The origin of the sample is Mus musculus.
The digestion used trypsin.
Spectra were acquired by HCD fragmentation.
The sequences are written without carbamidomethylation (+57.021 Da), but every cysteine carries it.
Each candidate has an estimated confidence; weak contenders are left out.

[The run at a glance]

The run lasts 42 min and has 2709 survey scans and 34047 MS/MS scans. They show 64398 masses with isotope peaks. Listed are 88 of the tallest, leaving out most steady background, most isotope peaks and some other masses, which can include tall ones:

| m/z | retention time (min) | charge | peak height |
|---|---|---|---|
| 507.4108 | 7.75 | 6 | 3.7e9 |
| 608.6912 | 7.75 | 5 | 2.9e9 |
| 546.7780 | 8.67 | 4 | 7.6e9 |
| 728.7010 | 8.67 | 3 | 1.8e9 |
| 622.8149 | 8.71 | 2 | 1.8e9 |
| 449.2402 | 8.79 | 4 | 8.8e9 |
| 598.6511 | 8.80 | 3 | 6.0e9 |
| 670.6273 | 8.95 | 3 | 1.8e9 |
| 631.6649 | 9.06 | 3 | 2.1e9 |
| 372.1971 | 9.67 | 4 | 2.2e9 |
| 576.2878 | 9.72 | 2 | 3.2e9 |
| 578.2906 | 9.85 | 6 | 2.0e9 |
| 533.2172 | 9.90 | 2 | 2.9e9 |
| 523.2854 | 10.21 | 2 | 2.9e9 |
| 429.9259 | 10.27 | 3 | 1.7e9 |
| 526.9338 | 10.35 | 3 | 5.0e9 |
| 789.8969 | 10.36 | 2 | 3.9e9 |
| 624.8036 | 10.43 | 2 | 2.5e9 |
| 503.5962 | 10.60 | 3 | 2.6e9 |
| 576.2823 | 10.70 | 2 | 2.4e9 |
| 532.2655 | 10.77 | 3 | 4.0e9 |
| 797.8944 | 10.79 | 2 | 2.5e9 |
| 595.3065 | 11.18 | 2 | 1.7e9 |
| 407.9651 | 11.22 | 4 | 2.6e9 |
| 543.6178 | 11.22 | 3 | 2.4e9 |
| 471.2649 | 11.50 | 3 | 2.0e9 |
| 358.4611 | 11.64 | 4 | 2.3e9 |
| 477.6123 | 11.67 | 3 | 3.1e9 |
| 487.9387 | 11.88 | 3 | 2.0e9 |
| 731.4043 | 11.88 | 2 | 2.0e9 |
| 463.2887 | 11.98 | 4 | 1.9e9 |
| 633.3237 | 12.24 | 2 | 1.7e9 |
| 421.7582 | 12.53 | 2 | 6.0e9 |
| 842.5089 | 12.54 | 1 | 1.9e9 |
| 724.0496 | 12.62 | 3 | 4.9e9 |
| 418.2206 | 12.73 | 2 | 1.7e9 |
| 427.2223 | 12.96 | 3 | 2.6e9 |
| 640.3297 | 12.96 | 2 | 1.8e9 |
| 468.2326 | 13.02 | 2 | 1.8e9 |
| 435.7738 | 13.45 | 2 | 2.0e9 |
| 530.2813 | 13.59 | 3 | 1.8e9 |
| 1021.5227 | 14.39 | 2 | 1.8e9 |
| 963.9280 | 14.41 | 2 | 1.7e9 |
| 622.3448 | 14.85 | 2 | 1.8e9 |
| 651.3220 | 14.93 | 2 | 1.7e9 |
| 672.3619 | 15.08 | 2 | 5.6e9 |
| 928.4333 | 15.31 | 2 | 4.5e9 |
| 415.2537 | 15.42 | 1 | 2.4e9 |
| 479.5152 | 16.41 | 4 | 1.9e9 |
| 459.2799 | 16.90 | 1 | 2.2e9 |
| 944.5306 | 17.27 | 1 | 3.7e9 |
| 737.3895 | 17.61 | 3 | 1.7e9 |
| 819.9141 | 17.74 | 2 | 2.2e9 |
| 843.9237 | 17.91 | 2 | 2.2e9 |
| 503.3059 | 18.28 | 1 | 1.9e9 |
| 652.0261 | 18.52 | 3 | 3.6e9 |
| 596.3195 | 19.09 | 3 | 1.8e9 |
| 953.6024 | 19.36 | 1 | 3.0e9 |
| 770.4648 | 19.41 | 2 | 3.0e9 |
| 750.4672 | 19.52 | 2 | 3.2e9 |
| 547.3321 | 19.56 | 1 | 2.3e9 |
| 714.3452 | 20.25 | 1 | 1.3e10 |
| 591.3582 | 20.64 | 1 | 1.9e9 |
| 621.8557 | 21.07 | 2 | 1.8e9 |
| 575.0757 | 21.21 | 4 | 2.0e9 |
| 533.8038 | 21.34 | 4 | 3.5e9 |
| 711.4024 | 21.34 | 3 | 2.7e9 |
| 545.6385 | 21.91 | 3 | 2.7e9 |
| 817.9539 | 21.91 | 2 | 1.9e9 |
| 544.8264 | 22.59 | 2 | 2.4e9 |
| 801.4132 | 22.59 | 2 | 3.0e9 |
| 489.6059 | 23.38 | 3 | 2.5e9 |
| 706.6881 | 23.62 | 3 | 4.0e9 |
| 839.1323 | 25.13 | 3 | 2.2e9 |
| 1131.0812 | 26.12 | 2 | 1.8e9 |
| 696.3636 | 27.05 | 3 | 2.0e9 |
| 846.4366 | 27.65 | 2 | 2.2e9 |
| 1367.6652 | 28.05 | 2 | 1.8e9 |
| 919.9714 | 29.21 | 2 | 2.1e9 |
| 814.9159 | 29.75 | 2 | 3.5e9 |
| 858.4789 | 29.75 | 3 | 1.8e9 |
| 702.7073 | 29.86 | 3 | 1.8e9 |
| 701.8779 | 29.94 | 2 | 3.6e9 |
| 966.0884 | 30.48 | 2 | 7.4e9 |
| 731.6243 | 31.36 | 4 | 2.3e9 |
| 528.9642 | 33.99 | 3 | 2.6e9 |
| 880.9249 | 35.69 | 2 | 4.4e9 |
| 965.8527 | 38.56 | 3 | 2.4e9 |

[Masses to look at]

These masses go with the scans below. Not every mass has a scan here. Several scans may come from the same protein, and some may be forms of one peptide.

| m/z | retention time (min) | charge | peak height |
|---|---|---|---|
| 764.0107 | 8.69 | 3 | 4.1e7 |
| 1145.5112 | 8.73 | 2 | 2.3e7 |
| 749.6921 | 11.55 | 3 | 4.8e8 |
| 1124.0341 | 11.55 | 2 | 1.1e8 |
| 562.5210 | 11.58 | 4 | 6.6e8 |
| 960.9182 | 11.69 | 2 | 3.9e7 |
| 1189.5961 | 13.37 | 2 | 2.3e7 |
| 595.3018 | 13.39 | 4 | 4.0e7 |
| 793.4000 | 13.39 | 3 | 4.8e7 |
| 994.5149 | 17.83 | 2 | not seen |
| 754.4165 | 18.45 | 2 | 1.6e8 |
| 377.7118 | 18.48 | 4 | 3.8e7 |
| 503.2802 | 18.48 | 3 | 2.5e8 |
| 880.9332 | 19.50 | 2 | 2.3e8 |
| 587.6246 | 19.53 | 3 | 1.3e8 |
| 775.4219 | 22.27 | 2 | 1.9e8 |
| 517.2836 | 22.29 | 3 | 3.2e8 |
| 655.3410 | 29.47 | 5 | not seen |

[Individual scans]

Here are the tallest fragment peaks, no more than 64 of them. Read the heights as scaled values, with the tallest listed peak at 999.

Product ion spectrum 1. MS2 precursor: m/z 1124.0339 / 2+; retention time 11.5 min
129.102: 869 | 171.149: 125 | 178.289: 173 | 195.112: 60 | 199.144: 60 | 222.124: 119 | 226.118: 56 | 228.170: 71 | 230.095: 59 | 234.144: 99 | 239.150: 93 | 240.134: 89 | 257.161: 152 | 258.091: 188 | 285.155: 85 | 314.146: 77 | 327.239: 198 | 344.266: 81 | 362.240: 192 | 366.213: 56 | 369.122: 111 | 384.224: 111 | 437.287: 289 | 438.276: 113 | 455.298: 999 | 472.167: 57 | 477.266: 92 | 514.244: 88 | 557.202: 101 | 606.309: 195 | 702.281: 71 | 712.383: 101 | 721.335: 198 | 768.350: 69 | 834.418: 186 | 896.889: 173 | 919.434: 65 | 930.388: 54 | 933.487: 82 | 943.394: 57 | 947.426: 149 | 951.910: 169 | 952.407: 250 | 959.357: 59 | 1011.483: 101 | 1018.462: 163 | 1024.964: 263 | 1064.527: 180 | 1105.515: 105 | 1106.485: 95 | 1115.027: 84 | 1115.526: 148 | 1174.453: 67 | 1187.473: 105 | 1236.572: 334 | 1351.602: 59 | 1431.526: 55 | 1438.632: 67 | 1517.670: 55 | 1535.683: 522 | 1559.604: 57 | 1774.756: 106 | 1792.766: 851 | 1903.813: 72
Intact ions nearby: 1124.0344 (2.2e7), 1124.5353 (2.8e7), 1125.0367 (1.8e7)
Peptide call: VVKQPCPSDGDMVIDEDKSK
Confidence in the match: 99%
Source protein: PC4 and SFRS1-interacting protein (Psip1, Q99JF8)
Identified fragments: y1-H2O (129.102), a2 (171.149), b2 (199.144), int. QP (226.118), int. VK (228.170), int. PC-CO (230.095), y2 (234.144), int. KQ (257.161), int. PC (258.091), b3 (327.239), y3 (362.240), b4-H2O (437.287), b4-NH3 (438.276), b4 (455.298), int. PSDGD (472.167), y4 (477.266), int. KQPC (514.244), int. PCPSD (557.202), y5 (606.309), b6 (712.383), y6 (721.335), y14++ (768.350), y7 (834.418), y16++ (896.889), y8 (933.487), y17-H2O++ (951.910), y17-NH3++ (952.407), b9 (1011.483), y18++ (1024.964), y9 (1064.527), parent-H2O++ (1115.027), parent-NH3++ (1115.526), y11 (1236.572), y12 (1351.602), y13 (1438.632), y14-H2O (1517.670), y14 (1535.683), y16-H2O (1774.756), y16 (1792.766), y17-NH3 (1903.813)

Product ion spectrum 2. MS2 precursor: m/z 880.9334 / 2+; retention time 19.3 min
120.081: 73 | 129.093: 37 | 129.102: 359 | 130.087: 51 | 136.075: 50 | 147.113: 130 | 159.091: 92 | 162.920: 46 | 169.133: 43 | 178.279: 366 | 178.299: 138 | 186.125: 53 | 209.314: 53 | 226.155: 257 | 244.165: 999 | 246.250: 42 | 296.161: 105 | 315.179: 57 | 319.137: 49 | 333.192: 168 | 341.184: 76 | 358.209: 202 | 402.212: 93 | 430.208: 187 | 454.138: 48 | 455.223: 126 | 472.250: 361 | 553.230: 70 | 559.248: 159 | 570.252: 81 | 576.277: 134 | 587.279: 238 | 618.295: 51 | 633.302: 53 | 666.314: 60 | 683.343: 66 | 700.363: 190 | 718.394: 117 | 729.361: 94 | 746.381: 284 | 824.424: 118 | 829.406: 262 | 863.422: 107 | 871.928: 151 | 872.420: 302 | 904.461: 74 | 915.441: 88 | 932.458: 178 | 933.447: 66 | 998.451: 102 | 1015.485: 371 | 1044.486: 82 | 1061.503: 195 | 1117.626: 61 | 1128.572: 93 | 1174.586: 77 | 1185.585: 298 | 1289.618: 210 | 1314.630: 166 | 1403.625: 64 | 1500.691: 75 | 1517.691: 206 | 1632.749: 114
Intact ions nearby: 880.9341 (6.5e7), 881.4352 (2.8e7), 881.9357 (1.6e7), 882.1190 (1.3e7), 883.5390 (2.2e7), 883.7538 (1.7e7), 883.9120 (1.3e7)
Peptide call: KGFNEGLWEIDNNPK
Confidence in the match: 99%
Source protein: PC4 and SFRS1-interacting protein (Psip1, Q99JF8)
Identified fragments: F immonium (120.081), y1-H2O (129.102), y1-NH3 (130.087), y1 (147.113), W immonium (159.091), b2 (186.125), y2-H2O (226.155), y2 (244.165), b3-H2O (315.179), b3 (333.192), y3-NH3 (341.184), y3 (358.209), b4-NH3 (430.208), y4-NH3 (455.223), y4 (472.250), b5-NH3 (559.248), y5-NH3 (570.252), b5 (576.277), y5 (587.279), b6 (633.302), y6-NH3 (683.343), y6 (700.363), b7-NH3 (729.361), b7 (746.381), y7 (829.406), parent-H2O++ (871.928), parent-NH3++ (872.420), a8 (904.461), b8-NH3 (915.441), b8 (932.458), y8-NH3 (998.451), y8 (1015.485), b9-NH3 (1044.486), b9 (1061.503), y9 (1128.572), b10 (1174.586), y10 (1185.585), b11 (1289.618), y11 (1314.630), b13-NH3 (1500.691), b13 (1517.691), y14 (1632.749)

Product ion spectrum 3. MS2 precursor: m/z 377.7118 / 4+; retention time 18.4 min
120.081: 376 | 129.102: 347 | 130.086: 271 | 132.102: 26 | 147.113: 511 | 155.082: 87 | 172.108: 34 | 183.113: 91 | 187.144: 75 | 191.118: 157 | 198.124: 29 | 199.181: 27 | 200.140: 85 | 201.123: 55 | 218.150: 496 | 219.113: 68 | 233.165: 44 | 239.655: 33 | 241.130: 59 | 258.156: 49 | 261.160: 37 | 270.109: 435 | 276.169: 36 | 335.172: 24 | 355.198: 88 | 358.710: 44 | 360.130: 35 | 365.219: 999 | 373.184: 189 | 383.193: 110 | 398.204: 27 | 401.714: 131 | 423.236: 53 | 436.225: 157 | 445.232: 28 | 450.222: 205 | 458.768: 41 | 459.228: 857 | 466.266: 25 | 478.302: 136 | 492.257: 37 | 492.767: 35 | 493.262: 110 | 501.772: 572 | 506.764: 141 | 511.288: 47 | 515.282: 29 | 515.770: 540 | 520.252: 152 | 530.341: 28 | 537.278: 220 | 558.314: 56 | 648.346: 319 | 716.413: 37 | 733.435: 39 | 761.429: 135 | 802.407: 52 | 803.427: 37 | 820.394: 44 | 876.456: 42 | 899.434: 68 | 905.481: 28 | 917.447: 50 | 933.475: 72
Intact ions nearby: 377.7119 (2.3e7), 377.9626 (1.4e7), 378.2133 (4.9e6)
Peptide call: TRDFKPGDLIFAK
Confidence in the match: 99%
Source protein: PC4 and SFRS1-interacting protein (Psip1, Q99JF8)
Identified fragments: F immonium (120.081), y1-H2O (129.102), y1-NH3 (130.086), y1 (147.113), int. PG (155.082), y3++ (183.113), int. FA-CO (191.118), y2-H2O (200.140), y2-NH3 (201.123), y2 (218.150), int. FA (219.113), int. IF-CO (233.165), y4++ (239.655), b2-NH3 (241.130), b2 (258.156), int. IF (261.160), int. PGD (270.109), int. FK (276.169), y3 (365.219), b3 (373.184), int. PGDL (383.193), int. KPGD (398.204), b7++ (401.714), b8-H2O++ (450.222), b8++ (459.228), y4 (478.302), a4 (492.257), b9-H2O++ (506.764), b9++ (515.770), b4 (520.252), b5 (648.346), b8-H2O (899.434), b8 (917.447)

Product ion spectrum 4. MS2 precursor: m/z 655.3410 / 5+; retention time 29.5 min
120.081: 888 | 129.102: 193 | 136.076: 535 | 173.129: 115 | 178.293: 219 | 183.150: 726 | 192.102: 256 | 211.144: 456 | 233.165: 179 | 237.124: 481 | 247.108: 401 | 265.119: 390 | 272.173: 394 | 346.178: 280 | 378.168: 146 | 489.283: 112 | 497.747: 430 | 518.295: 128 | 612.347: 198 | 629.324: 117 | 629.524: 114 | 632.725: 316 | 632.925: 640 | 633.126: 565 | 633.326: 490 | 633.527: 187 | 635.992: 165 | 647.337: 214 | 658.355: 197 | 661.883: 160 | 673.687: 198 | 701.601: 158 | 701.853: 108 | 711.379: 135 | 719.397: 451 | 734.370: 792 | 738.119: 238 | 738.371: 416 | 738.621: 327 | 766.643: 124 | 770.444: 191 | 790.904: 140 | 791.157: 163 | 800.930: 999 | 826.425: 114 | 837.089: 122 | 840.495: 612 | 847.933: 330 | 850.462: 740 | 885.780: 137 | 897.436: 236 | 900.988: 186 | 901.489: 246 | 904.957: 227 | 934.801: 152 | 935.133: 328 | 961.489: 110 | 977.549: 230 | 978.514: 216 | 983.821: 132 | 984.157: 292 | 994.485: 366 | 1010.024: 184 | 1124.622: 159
Peptide call: LPIFFFGTHETAFLGPKDIFPYSENKEK
Confidence in the match: 90%
Source protein: PC4 and SFRS1-interacting protein (Psip1, Q99JF8)
Identified fragments: F immonium (120.081), y1-H2O (129.102), Y immonium (136.076), a2 (183.150), b2 (211.144), y8++ (497.747), y4 (518.295), y5-H2O (629.324), y27^5 (632.725), y27^5 13C (632.925), y27^5 13C2 (633.126), y27^5 13C3 (633.326), y5 (647.337), b18+++ (673.687), b19+++ (711.379), y6 (734.370), y19+++ (738.371), y14++ (826.425), y23+++ (885.780), y7 (897.436), y24+++ (934.801), y24+++ 13C (935.133), y25+++ (983.821), y25+++ 13C (984.157), y8 (994.485), b18++ (1010.024)

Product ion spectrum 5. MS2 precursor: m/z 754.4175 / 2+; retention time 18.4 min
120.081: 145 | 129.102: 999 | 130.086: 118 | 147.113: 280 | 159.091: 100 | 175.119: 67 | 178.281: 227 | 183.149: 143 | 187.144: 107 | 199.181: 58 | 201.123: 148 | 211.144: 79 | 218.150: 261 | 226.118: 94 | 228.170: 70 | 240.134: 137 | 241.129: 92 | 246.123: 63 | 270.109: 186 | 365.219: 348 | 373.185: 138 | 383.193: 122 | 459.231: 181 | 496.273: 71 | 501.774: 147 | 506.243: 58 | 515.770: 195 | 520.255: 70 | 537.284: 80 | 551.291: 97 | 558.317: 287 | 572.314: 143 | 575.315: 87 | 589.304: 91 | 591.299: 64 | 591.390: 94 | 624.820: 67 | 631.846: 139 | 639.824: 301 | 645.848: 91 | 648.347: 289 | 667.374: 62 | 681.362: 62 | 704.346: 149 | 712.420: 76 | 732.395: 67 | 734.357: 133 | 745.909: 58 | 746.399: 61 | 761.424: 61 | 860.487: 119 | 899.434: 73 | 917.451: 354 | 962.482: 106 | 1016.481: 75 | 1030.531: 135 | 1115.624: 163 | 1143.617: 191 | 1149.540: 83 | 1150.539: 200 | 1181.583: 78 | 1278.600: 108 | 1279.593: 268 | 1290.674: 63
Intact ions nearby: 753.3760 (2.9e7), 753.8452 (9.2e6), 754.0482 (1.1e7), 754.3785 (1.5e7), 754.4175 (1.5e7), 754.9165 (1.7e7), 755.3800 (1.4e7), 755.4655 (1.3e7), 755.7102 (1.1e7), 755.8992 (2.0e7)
The same neutral mass as scan 3, at another charge and at about the same time. Recurring here: that scan's b4, b5, b8, b8++, b9++, y1, y2 and y3.
Peptide call: TRDFKPGDLIFAK
Confidence in the match: 99%
Source protein: PC4 and SFRS1-interacting protein (Psip1, Q99JF8)
Identified fragments: F immonium (120.081), y1-H2O (129.102), y1-NH3 (130.086), y1 (147.113), y2-NH3 (201.123), y2 (218.150), b2-NH3 (241.129), int. PGD (270.109), y3 (365.219), b3 (373.185), int. PGDL (383.193), b8++ (459.231), b9++ (515.770), b4 (520.255), b10++ (572.314), y5 (591.390), b11++ (645.848), b5 (648.347), b12++ (681.362), parent-NH3++ (745.909), y7-NH3 (746.399), y8 (860.487), b8-H2O (899.434), b8 (917.451), b9 (1030.531), a10 (1115.624), b10 (1143.617), b11 (1290.674)

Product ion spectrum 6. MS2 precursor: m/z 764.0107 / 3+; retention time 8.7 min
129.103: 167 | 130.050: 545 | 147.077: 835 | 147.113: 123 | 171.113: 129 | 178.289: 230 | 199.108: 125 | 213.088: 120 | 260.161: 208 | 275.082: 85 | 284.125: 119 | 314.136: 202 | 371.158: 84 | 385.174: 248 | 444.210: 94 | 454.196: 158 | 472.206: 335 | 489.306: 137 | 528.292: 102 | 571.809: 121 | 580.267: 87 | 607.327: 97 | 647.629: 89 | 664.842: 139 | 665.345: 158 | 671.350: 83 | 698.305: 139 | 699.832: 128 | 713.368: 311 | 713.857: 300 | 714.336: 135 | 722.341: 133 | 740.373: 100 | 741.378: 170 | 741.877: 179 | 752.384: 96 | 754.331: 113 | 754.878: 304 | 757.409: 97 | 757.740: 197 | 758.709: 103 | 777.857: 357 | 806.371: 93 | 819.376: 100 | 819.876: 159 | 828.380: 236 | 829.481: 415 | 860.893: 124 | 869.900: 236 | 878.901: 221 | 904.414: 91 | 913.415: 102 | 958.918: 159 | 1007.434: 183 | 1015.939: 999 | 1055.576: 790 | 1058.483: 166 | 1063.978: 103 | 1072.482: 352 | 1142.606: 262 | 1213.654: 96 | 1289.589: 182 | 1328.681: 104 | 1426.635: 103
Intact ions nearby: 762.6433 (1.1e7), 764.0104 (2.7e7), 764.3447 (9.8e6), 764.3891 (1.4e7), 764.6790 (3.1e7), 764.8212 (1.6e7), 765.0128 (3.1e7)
Peptide call: RKQEEQMETEHQTTCNLQ
Confidence in the match: 98%
Source protein: a variant or close relative of PC4 and SFRS1-interacting protein (Psip1, Q99JF8)
Identified fragments: y1-NH3 (130.050), y1 (147.077), y2 (260.161), b5 (671.350), b12++ (777.857), b13-H2O++ (819.376), b13-H2O++ 13C (819.876), b13++ (828.380), b14-H2O++ (869.900), b14++ (878.901), b7-NH3 (913.415), b15++ (958.918), b16-NH3++ (1007.434), b16++ (1015.939), b17-NH3++ (1063.978), b17++ (1072.482), b10 (1289.589), b11 (1426.635)

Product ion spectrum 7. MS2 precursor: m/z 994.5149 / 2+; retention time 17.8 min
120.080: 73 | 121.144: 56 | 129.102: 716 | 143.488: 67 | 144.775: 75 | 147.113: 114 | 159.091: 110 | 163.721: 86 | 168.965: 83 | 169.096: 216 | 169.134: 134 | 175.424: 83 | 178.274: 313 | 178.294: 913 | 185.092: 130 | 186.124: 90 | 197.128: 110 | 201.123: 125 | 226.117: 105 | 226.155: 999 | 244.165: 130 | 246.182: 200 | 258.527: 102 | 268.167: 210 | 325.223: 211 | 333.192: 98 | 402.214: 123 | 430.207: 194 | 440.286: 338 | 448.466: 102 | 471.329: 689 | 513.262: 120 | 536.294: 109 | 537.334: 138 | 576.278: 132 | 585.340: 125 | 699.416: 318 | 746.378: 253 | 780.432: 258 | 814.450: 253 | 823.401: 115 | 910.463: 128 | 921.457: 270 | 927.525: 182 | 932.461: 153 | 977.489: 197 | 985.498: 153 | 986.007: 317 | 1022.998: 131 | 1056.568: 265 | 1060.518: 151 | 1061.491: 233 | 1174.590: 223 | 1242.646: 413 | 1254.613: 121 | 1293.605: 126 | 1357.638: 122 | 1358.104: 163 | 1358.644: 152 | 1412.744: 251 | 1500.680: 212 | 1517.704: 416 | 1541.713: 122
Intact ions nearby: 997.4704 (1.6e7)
Relative to scan 2, this peptide measures about 227.16 Da heavier. The peaks in common include scan 2's b2, b3, b5, b7, b8, b10, b13 and y1. Moved by the same mass: scan 2's y2 to 471.329 (y4 here), y4 to 699.416 (y6 here), y5 to 814.450 (y7 here), y6 to 927.525 (y8 here), y7 to 1056.568 (y9 here).
Peptide call: KGFNEGLWEIDNNPKVK
Confidence in the match: 99%
Source protein: PC4 and SFRS1-interacting protein (Psip1, Q99JF8)
Identified fragments: F immonium (120.080), y1-H2O (129.102), y1 (147.113), W immonium (159.091), b2-NH3 (169.096), b2 (186.124), int. PK (226.155), y2 (246.182), int. PKV (325.223), b3 (333.192), b4-NH3 (430.207), y4 (471.329), b5 (576.278), y6 (699.416), b7 (746.378), y7 (814.450), b16++ (921.457), y8 (927.525), b8 (932.461), parent-NH3++ (986.007), y9 (1056.568), b10 (1174.590), y10 (1242.646), y12 (1412.744), b13-NH3 (1500.680), b13 (1517.704)

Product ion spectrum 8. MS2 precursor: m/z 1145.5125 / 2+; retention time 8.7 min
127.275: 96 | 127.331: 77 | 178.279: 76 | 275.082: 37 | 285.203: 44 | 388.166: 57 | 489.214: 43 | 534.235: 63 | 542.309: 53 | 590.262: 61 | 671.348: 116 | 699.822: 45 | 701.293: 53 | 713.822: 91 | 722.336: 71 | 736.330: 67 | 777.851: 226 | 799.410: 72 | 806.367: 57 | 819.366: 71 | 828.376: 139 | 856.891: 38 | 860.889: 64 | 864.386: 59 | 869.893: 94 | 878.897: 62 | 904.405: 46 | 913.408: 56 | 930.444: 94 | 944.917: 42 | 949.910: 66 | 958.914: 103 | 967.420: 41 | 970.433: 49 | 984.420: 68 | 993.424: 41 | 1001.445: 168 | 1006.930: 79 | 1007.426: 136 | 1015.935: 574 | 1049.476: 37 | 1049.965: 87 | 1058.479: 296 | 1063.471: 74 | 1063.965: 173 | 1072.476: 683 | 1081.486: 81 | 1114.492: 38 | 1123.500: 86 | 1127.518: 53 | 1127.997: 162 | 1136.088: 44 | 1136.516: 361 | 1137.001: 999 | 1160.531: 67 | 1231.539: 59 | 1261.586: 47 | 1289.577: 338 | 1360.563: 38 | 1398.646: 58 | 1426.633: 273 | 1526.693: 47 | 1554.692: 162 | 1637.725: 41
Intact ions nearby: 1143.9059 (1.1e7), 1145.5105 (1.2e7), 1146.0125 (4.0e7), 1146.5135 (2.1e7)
The same neutral mass as scan 6, in a different charge state and at about the same time. The peaks in common include that scan's b10, b11, b12++, b13++, b14++, b15++, b16++ and b17++.
Peptide call: RKQEEQMETEHQTTCNLQ
Confidence in the match: 99%
Source protein: a variant or close relative of PC4 and SFRS1-interacting protein (Psip1, Q99JF8)
Identified fragments: int. CN (275.082), b2 (285.203), int. CNL (388.166), int. TCNL (489.214), y4 (534.235), b4 (542.309), b5 (671.348), b11++ (713.822), y6 (736.330), b12++ (777.851), b6 (799.410), b13-H2O++ (819.366), b13++ (828.376), y7 (864.386), b14-H2O++ (869.893), b14++ (878.897), b7 (930.444), b15-H2O++ (949.910), b15++ (958.914), y8-NH3 (984.420), y8 (1001.445), b16-H2O++ (1006.930), b16-NH3++ (1007.426), b16++ (1015.935), b17-H2O++ (1063.471), b17-NH3++ (1063.965), b17++ (1072.476), parent-H2O++ (1136.516), parent-NH3++ (1137.001), b9 (1160.531), y10 (1231.539), a10 (1261.586), b10 (1289.577), y11 (1360.563), a11 (1398.646), b11 (1426.633), a12 (1526.693), b12 (1554.692), b13-H2O (1637.725)

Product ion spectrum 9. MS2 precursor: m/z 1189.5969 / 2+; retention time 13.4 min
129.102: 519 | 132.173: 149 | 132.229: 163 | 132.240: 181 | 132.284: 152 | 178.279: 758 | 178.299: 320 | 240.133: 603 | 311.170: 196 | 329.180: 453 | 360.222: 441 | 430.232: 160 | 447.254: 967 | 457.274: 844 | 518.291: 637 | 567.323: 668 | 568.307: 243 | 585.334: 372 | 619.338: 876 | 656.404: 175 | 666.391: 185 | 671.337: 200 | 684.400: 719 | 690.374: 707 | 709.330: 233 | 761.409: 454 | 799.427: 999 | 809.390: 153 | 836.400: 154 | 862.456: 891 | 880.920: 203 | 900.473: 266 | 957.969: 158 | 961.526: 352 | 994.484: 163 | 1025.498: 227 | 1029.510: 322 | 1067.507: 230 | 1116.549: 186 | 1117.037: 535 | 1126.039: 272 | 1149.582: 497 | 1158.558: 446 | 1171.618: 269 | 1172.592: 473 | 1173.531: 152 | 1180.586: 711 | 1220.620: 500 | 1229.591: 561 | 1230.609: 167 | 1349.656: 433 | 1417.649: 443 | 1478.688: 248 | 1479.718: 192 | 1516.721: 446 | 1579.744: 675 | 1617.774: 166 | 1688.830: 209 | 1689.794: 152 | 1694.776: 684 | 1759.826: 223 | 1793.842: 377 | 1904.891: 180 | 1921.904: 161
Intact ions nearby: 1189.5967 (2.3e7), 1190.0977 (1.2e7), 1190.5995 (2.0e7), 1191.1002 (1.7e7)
Peptide call: KAEKQVDTEEAGMVTAATASNVK
Confidence in the match: 99%
Source protein: PC4 and SFRS1-interacting protein (Psip1, Q99JF8)
Identified fragments: y1-H2O (129.102), b3-H2O (311.170), b3 (329.180), y3 (360.222), y4-NH3 (430.232), y4 (447.254), b4 (457.274), y5 (518.291), b5-H2O (567.323), b5-NH3 (568.307), b5 (585.334), y6 (619.338), a6 (656.404), b6-H2O (666.391), b6 (684.400), y7 (690.374), b13++ (709.330), y8 (761.409), b7 (799.427), b15++ (809.390), b16-NH3++ (836.400), y9 (862.456), b8 (900.473), y10 (961.526), y20++ (1025.498), b9 (1029.510), b22++ (1116.549), y22-NH3++ (1117.037), y12 (1149.582), b10 (1158.558), parent-H2O++ (1180.586), y13 (1220.620), b11 (1229.591), y14 (1349.656), b13 (1417.649), y15 (1478.688), b14 (1516.721), y16 (1579.744), b15 (1617.774), y17 (1694.776), b17 (1759.826), y18 (1793.842), y19-NH3 (1904.891), y19 (1921.904)

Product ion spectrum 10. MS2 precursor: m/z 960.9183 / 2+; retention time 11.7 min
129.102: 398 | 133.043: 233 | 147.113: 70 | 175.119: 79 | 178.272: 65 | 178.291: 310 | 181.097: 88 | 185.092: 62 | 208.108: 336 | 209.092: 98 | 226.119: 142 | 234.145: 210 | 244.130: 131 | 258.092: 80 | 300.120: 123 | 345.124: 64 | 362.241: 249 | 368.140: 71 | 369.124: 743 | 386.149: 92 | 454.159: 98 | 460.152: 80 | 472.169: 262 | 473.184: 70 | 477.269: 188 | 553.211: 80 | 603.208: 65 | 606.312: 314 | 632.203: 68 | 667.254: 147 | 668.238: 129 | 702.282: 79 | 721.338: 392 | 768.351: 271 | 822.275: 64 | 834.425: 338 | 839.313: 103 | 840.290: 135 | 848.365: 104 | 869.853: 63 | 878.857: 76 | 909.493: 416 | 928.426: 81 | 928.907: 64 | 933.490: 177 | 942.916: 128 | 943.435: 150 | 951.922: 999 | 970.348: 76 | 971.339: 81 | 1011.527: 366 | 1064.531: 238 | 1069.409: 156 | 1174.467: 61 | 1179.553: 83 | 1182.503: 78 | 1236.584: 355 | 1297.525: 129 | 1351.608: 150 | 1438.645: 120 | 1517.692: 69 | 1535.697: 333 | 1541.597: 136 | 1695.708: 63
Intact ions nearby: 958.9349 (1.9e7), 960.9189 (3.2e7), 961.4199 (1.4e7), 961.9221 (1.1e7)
Relative to scan 1, the neutral mass is about 326.23 Da lighter. The peaks in common include that scan's y7, y8, y9, y11, y12, y13, y14 and y14++. Shifted by that mass: scan 1's b6 to 386.149 (b3 here).
Peptide call: QPCPSDGDMVIDEDKSK
Confidence in the match: 99%
Source protein: PC4 and SFRS1-interacting protein (Psip1, Q99JF8)
Identified fragments: y1-H2O (129.102), C(cam) immonium (133.043), y1 (147.113), int. PS (185.092), b2-H2O (208.108), b2-NH3 (209.092), b2 (226.119), y2 (234.145), int. DK (244.130), int. PC (258.092), int. PSD (300.120), int. CPS (345.124), y3 (362.241), b3-H2O (368.140), b3-NH3 (369.124), b3 (386.149), int. CPSD (460.152), int. PSDGD (472.169), y4 (477.269), b5-NH3 (553.211), int. PSDGDM (603.208), y5 (606.312), b6-H2O (667.254), b6-NH3 (668.238), y6 (721.338), y14++ (768.351), y7 (834.425), b8-NH3 (840.290), y15++ (848.365), b16-H2O++ (878.857), y8 (933.490), parent-H2O++ (951.922), b9-H2O (970.348), y9 (1064.531), b10-H2O (1069.409), y10 (1179.553), b11-H2O (1182.503), y11 (1236.584), b12-H2O (1297.525), y12 (1351.608), y13 (1438.645), y14-H2O (1517.692), y14 (1535.697), b14-H2O (1541.597), y15 (1695.708)

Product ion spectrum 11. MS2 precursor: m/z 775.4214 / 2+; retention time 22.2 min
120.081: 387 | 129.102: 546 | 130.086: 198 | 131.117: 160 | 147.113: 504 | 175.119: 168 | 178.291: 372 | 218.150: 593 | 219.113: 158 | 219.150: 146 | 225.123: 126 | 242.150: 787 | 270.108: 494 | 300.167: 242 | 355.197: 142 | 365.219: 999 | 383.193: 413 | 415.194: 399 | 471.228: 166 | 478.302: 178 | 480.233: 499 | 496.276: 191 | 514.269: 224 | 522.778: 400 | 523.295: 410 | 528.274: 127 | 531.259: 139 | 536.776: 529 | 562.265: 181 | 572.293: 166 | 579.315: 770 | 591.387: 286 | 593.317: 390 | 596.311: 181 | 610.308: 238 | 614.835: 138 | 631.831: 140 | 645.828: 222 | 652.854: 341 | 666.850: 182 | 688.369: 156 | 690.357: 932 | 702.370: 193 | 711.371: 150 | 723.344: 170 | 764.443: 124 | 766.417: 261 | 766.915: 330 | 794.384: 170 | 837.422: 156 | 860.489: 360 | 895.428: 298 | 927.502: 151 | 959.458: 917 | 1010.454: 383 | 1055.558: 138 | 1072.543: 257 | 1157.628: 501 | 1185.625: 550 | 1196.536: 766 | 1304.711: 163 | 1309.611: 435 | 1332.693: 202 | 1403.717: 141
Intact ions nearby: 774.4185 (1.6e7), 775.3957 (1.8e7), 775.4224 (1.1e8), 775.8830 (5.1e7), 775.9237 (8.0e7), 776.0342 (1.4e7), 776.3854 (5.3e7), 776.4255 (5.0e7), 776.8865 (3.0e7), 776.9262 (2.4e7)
Against scan 5, the neutral mass is about 42.01 Da heavier. Recurring here: that scan's y1, y2, y3, y5 and y8. Moved by the same mass, divided by the ion's charge: that scan's b3 to 415.194, b4 to 562.265, b5 to 690.357, b8 to 959.458, b8++ to 480.233.
Peptide call: [Acetyl]-TRDFKPGDLIFAK
Confidence in the match: 99%
Source protein: PC4 and SFRS1-interacting protein (Psip1, Q99JF8)
Identified fragments: F immonium (120.081), y1-H2O (129.102), y1-NH3 (130.086), y1 (147.113), y2 (218.150), int. FA (219.113), int. PGD (270.108), b2 (300.167), y3 (365.219), int. PGDL (383.193), b3 (415.194), b8-H2O++ (471.228), y4 (478.302), b8++ (480.233), int. PGDLI (496.276), b9++ (536.776), b4 (562.265), y5 (591.387), b10++ (593.317), b11++ (666.850), b5 (690.357), b12++ (702.370), parent-H2O++ (766.417), parent-NH3++ (766.915), y8 (860.489), b8 (959.458), b9 (1072.543), a10 (1157.628), b10 (1185.625), b11 (1332.693)

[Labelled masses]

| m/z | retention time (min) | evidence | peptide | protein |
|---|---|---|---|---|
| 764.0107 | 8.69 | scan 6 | RKQEEQMETEHQTTCNLQ | a variant or close relative of Psip1 |
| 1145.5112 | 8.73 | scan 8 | RKQEEQMETEHQTTCNLQ | a variant or close relative of Psip1 |
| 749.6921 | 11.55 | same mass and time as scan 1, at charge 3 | VVKQPCPSDGDMVIDEDKSK | Psip1 |
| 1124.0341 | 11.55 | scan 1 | VVKQPCPSDGDMVIDEDKSK | Psip1 |
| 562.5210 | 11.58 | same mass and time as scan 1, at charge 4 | VVKQPCPSDGDMVIDEDKSK | Psip1 |
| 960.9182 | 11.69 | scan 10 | QPCPSDGDMVIDEDKSK | Psip1 |
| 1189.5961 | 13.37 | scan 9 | KAEKQVDTEEAGMVTAATASNVK | Psip1 |
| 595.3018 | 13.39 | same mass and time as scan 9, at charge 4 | KAEKQVDTEEAGMVTAATASNVK | Psip1 |
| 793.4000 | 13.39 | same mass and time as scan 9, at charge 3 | KAEKQVDTEEAGMVTAATASNVK | Psip1 |
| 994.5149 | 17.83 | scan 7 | KGFNEGLWEIDNNPKVK | Psip1 |
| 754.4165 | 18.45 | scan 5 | TRDFKPGDLIFAK | Psip1 |
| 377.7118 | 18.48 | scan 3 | TRDFKPGDLIFAK | Psip1 |
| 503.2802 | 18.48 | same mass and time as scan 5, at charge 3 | TRDFKPGDLIFAK | Psip1 |
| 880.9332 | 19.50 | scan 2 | KGFNEGLWEIDNNPK | Psip1 |
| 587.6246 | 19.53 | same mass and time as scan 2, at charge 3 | KGFNEGLWEIDNNPK | Psip1 |
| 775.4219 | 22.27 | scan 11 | [Acetyl]-TRDFKPGDLIFAK | Psip1 |
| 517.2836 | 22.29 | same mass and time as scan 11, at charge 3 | [Acetyl]-TRDFKPGDLIFAK | Psip1 |
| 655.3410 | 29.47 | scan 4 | LPIFFFGTHETAFLGPKDIFPYSENKEK | Psip1 |

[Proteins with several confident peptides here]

- Scans 1, 2, 3, 4, 5, 6, 7, 8, 9, 10 and 11: 8 peptides of PC4 and SFRS1-interacting protein (Psip1, Q99JF8) or of its close relatives.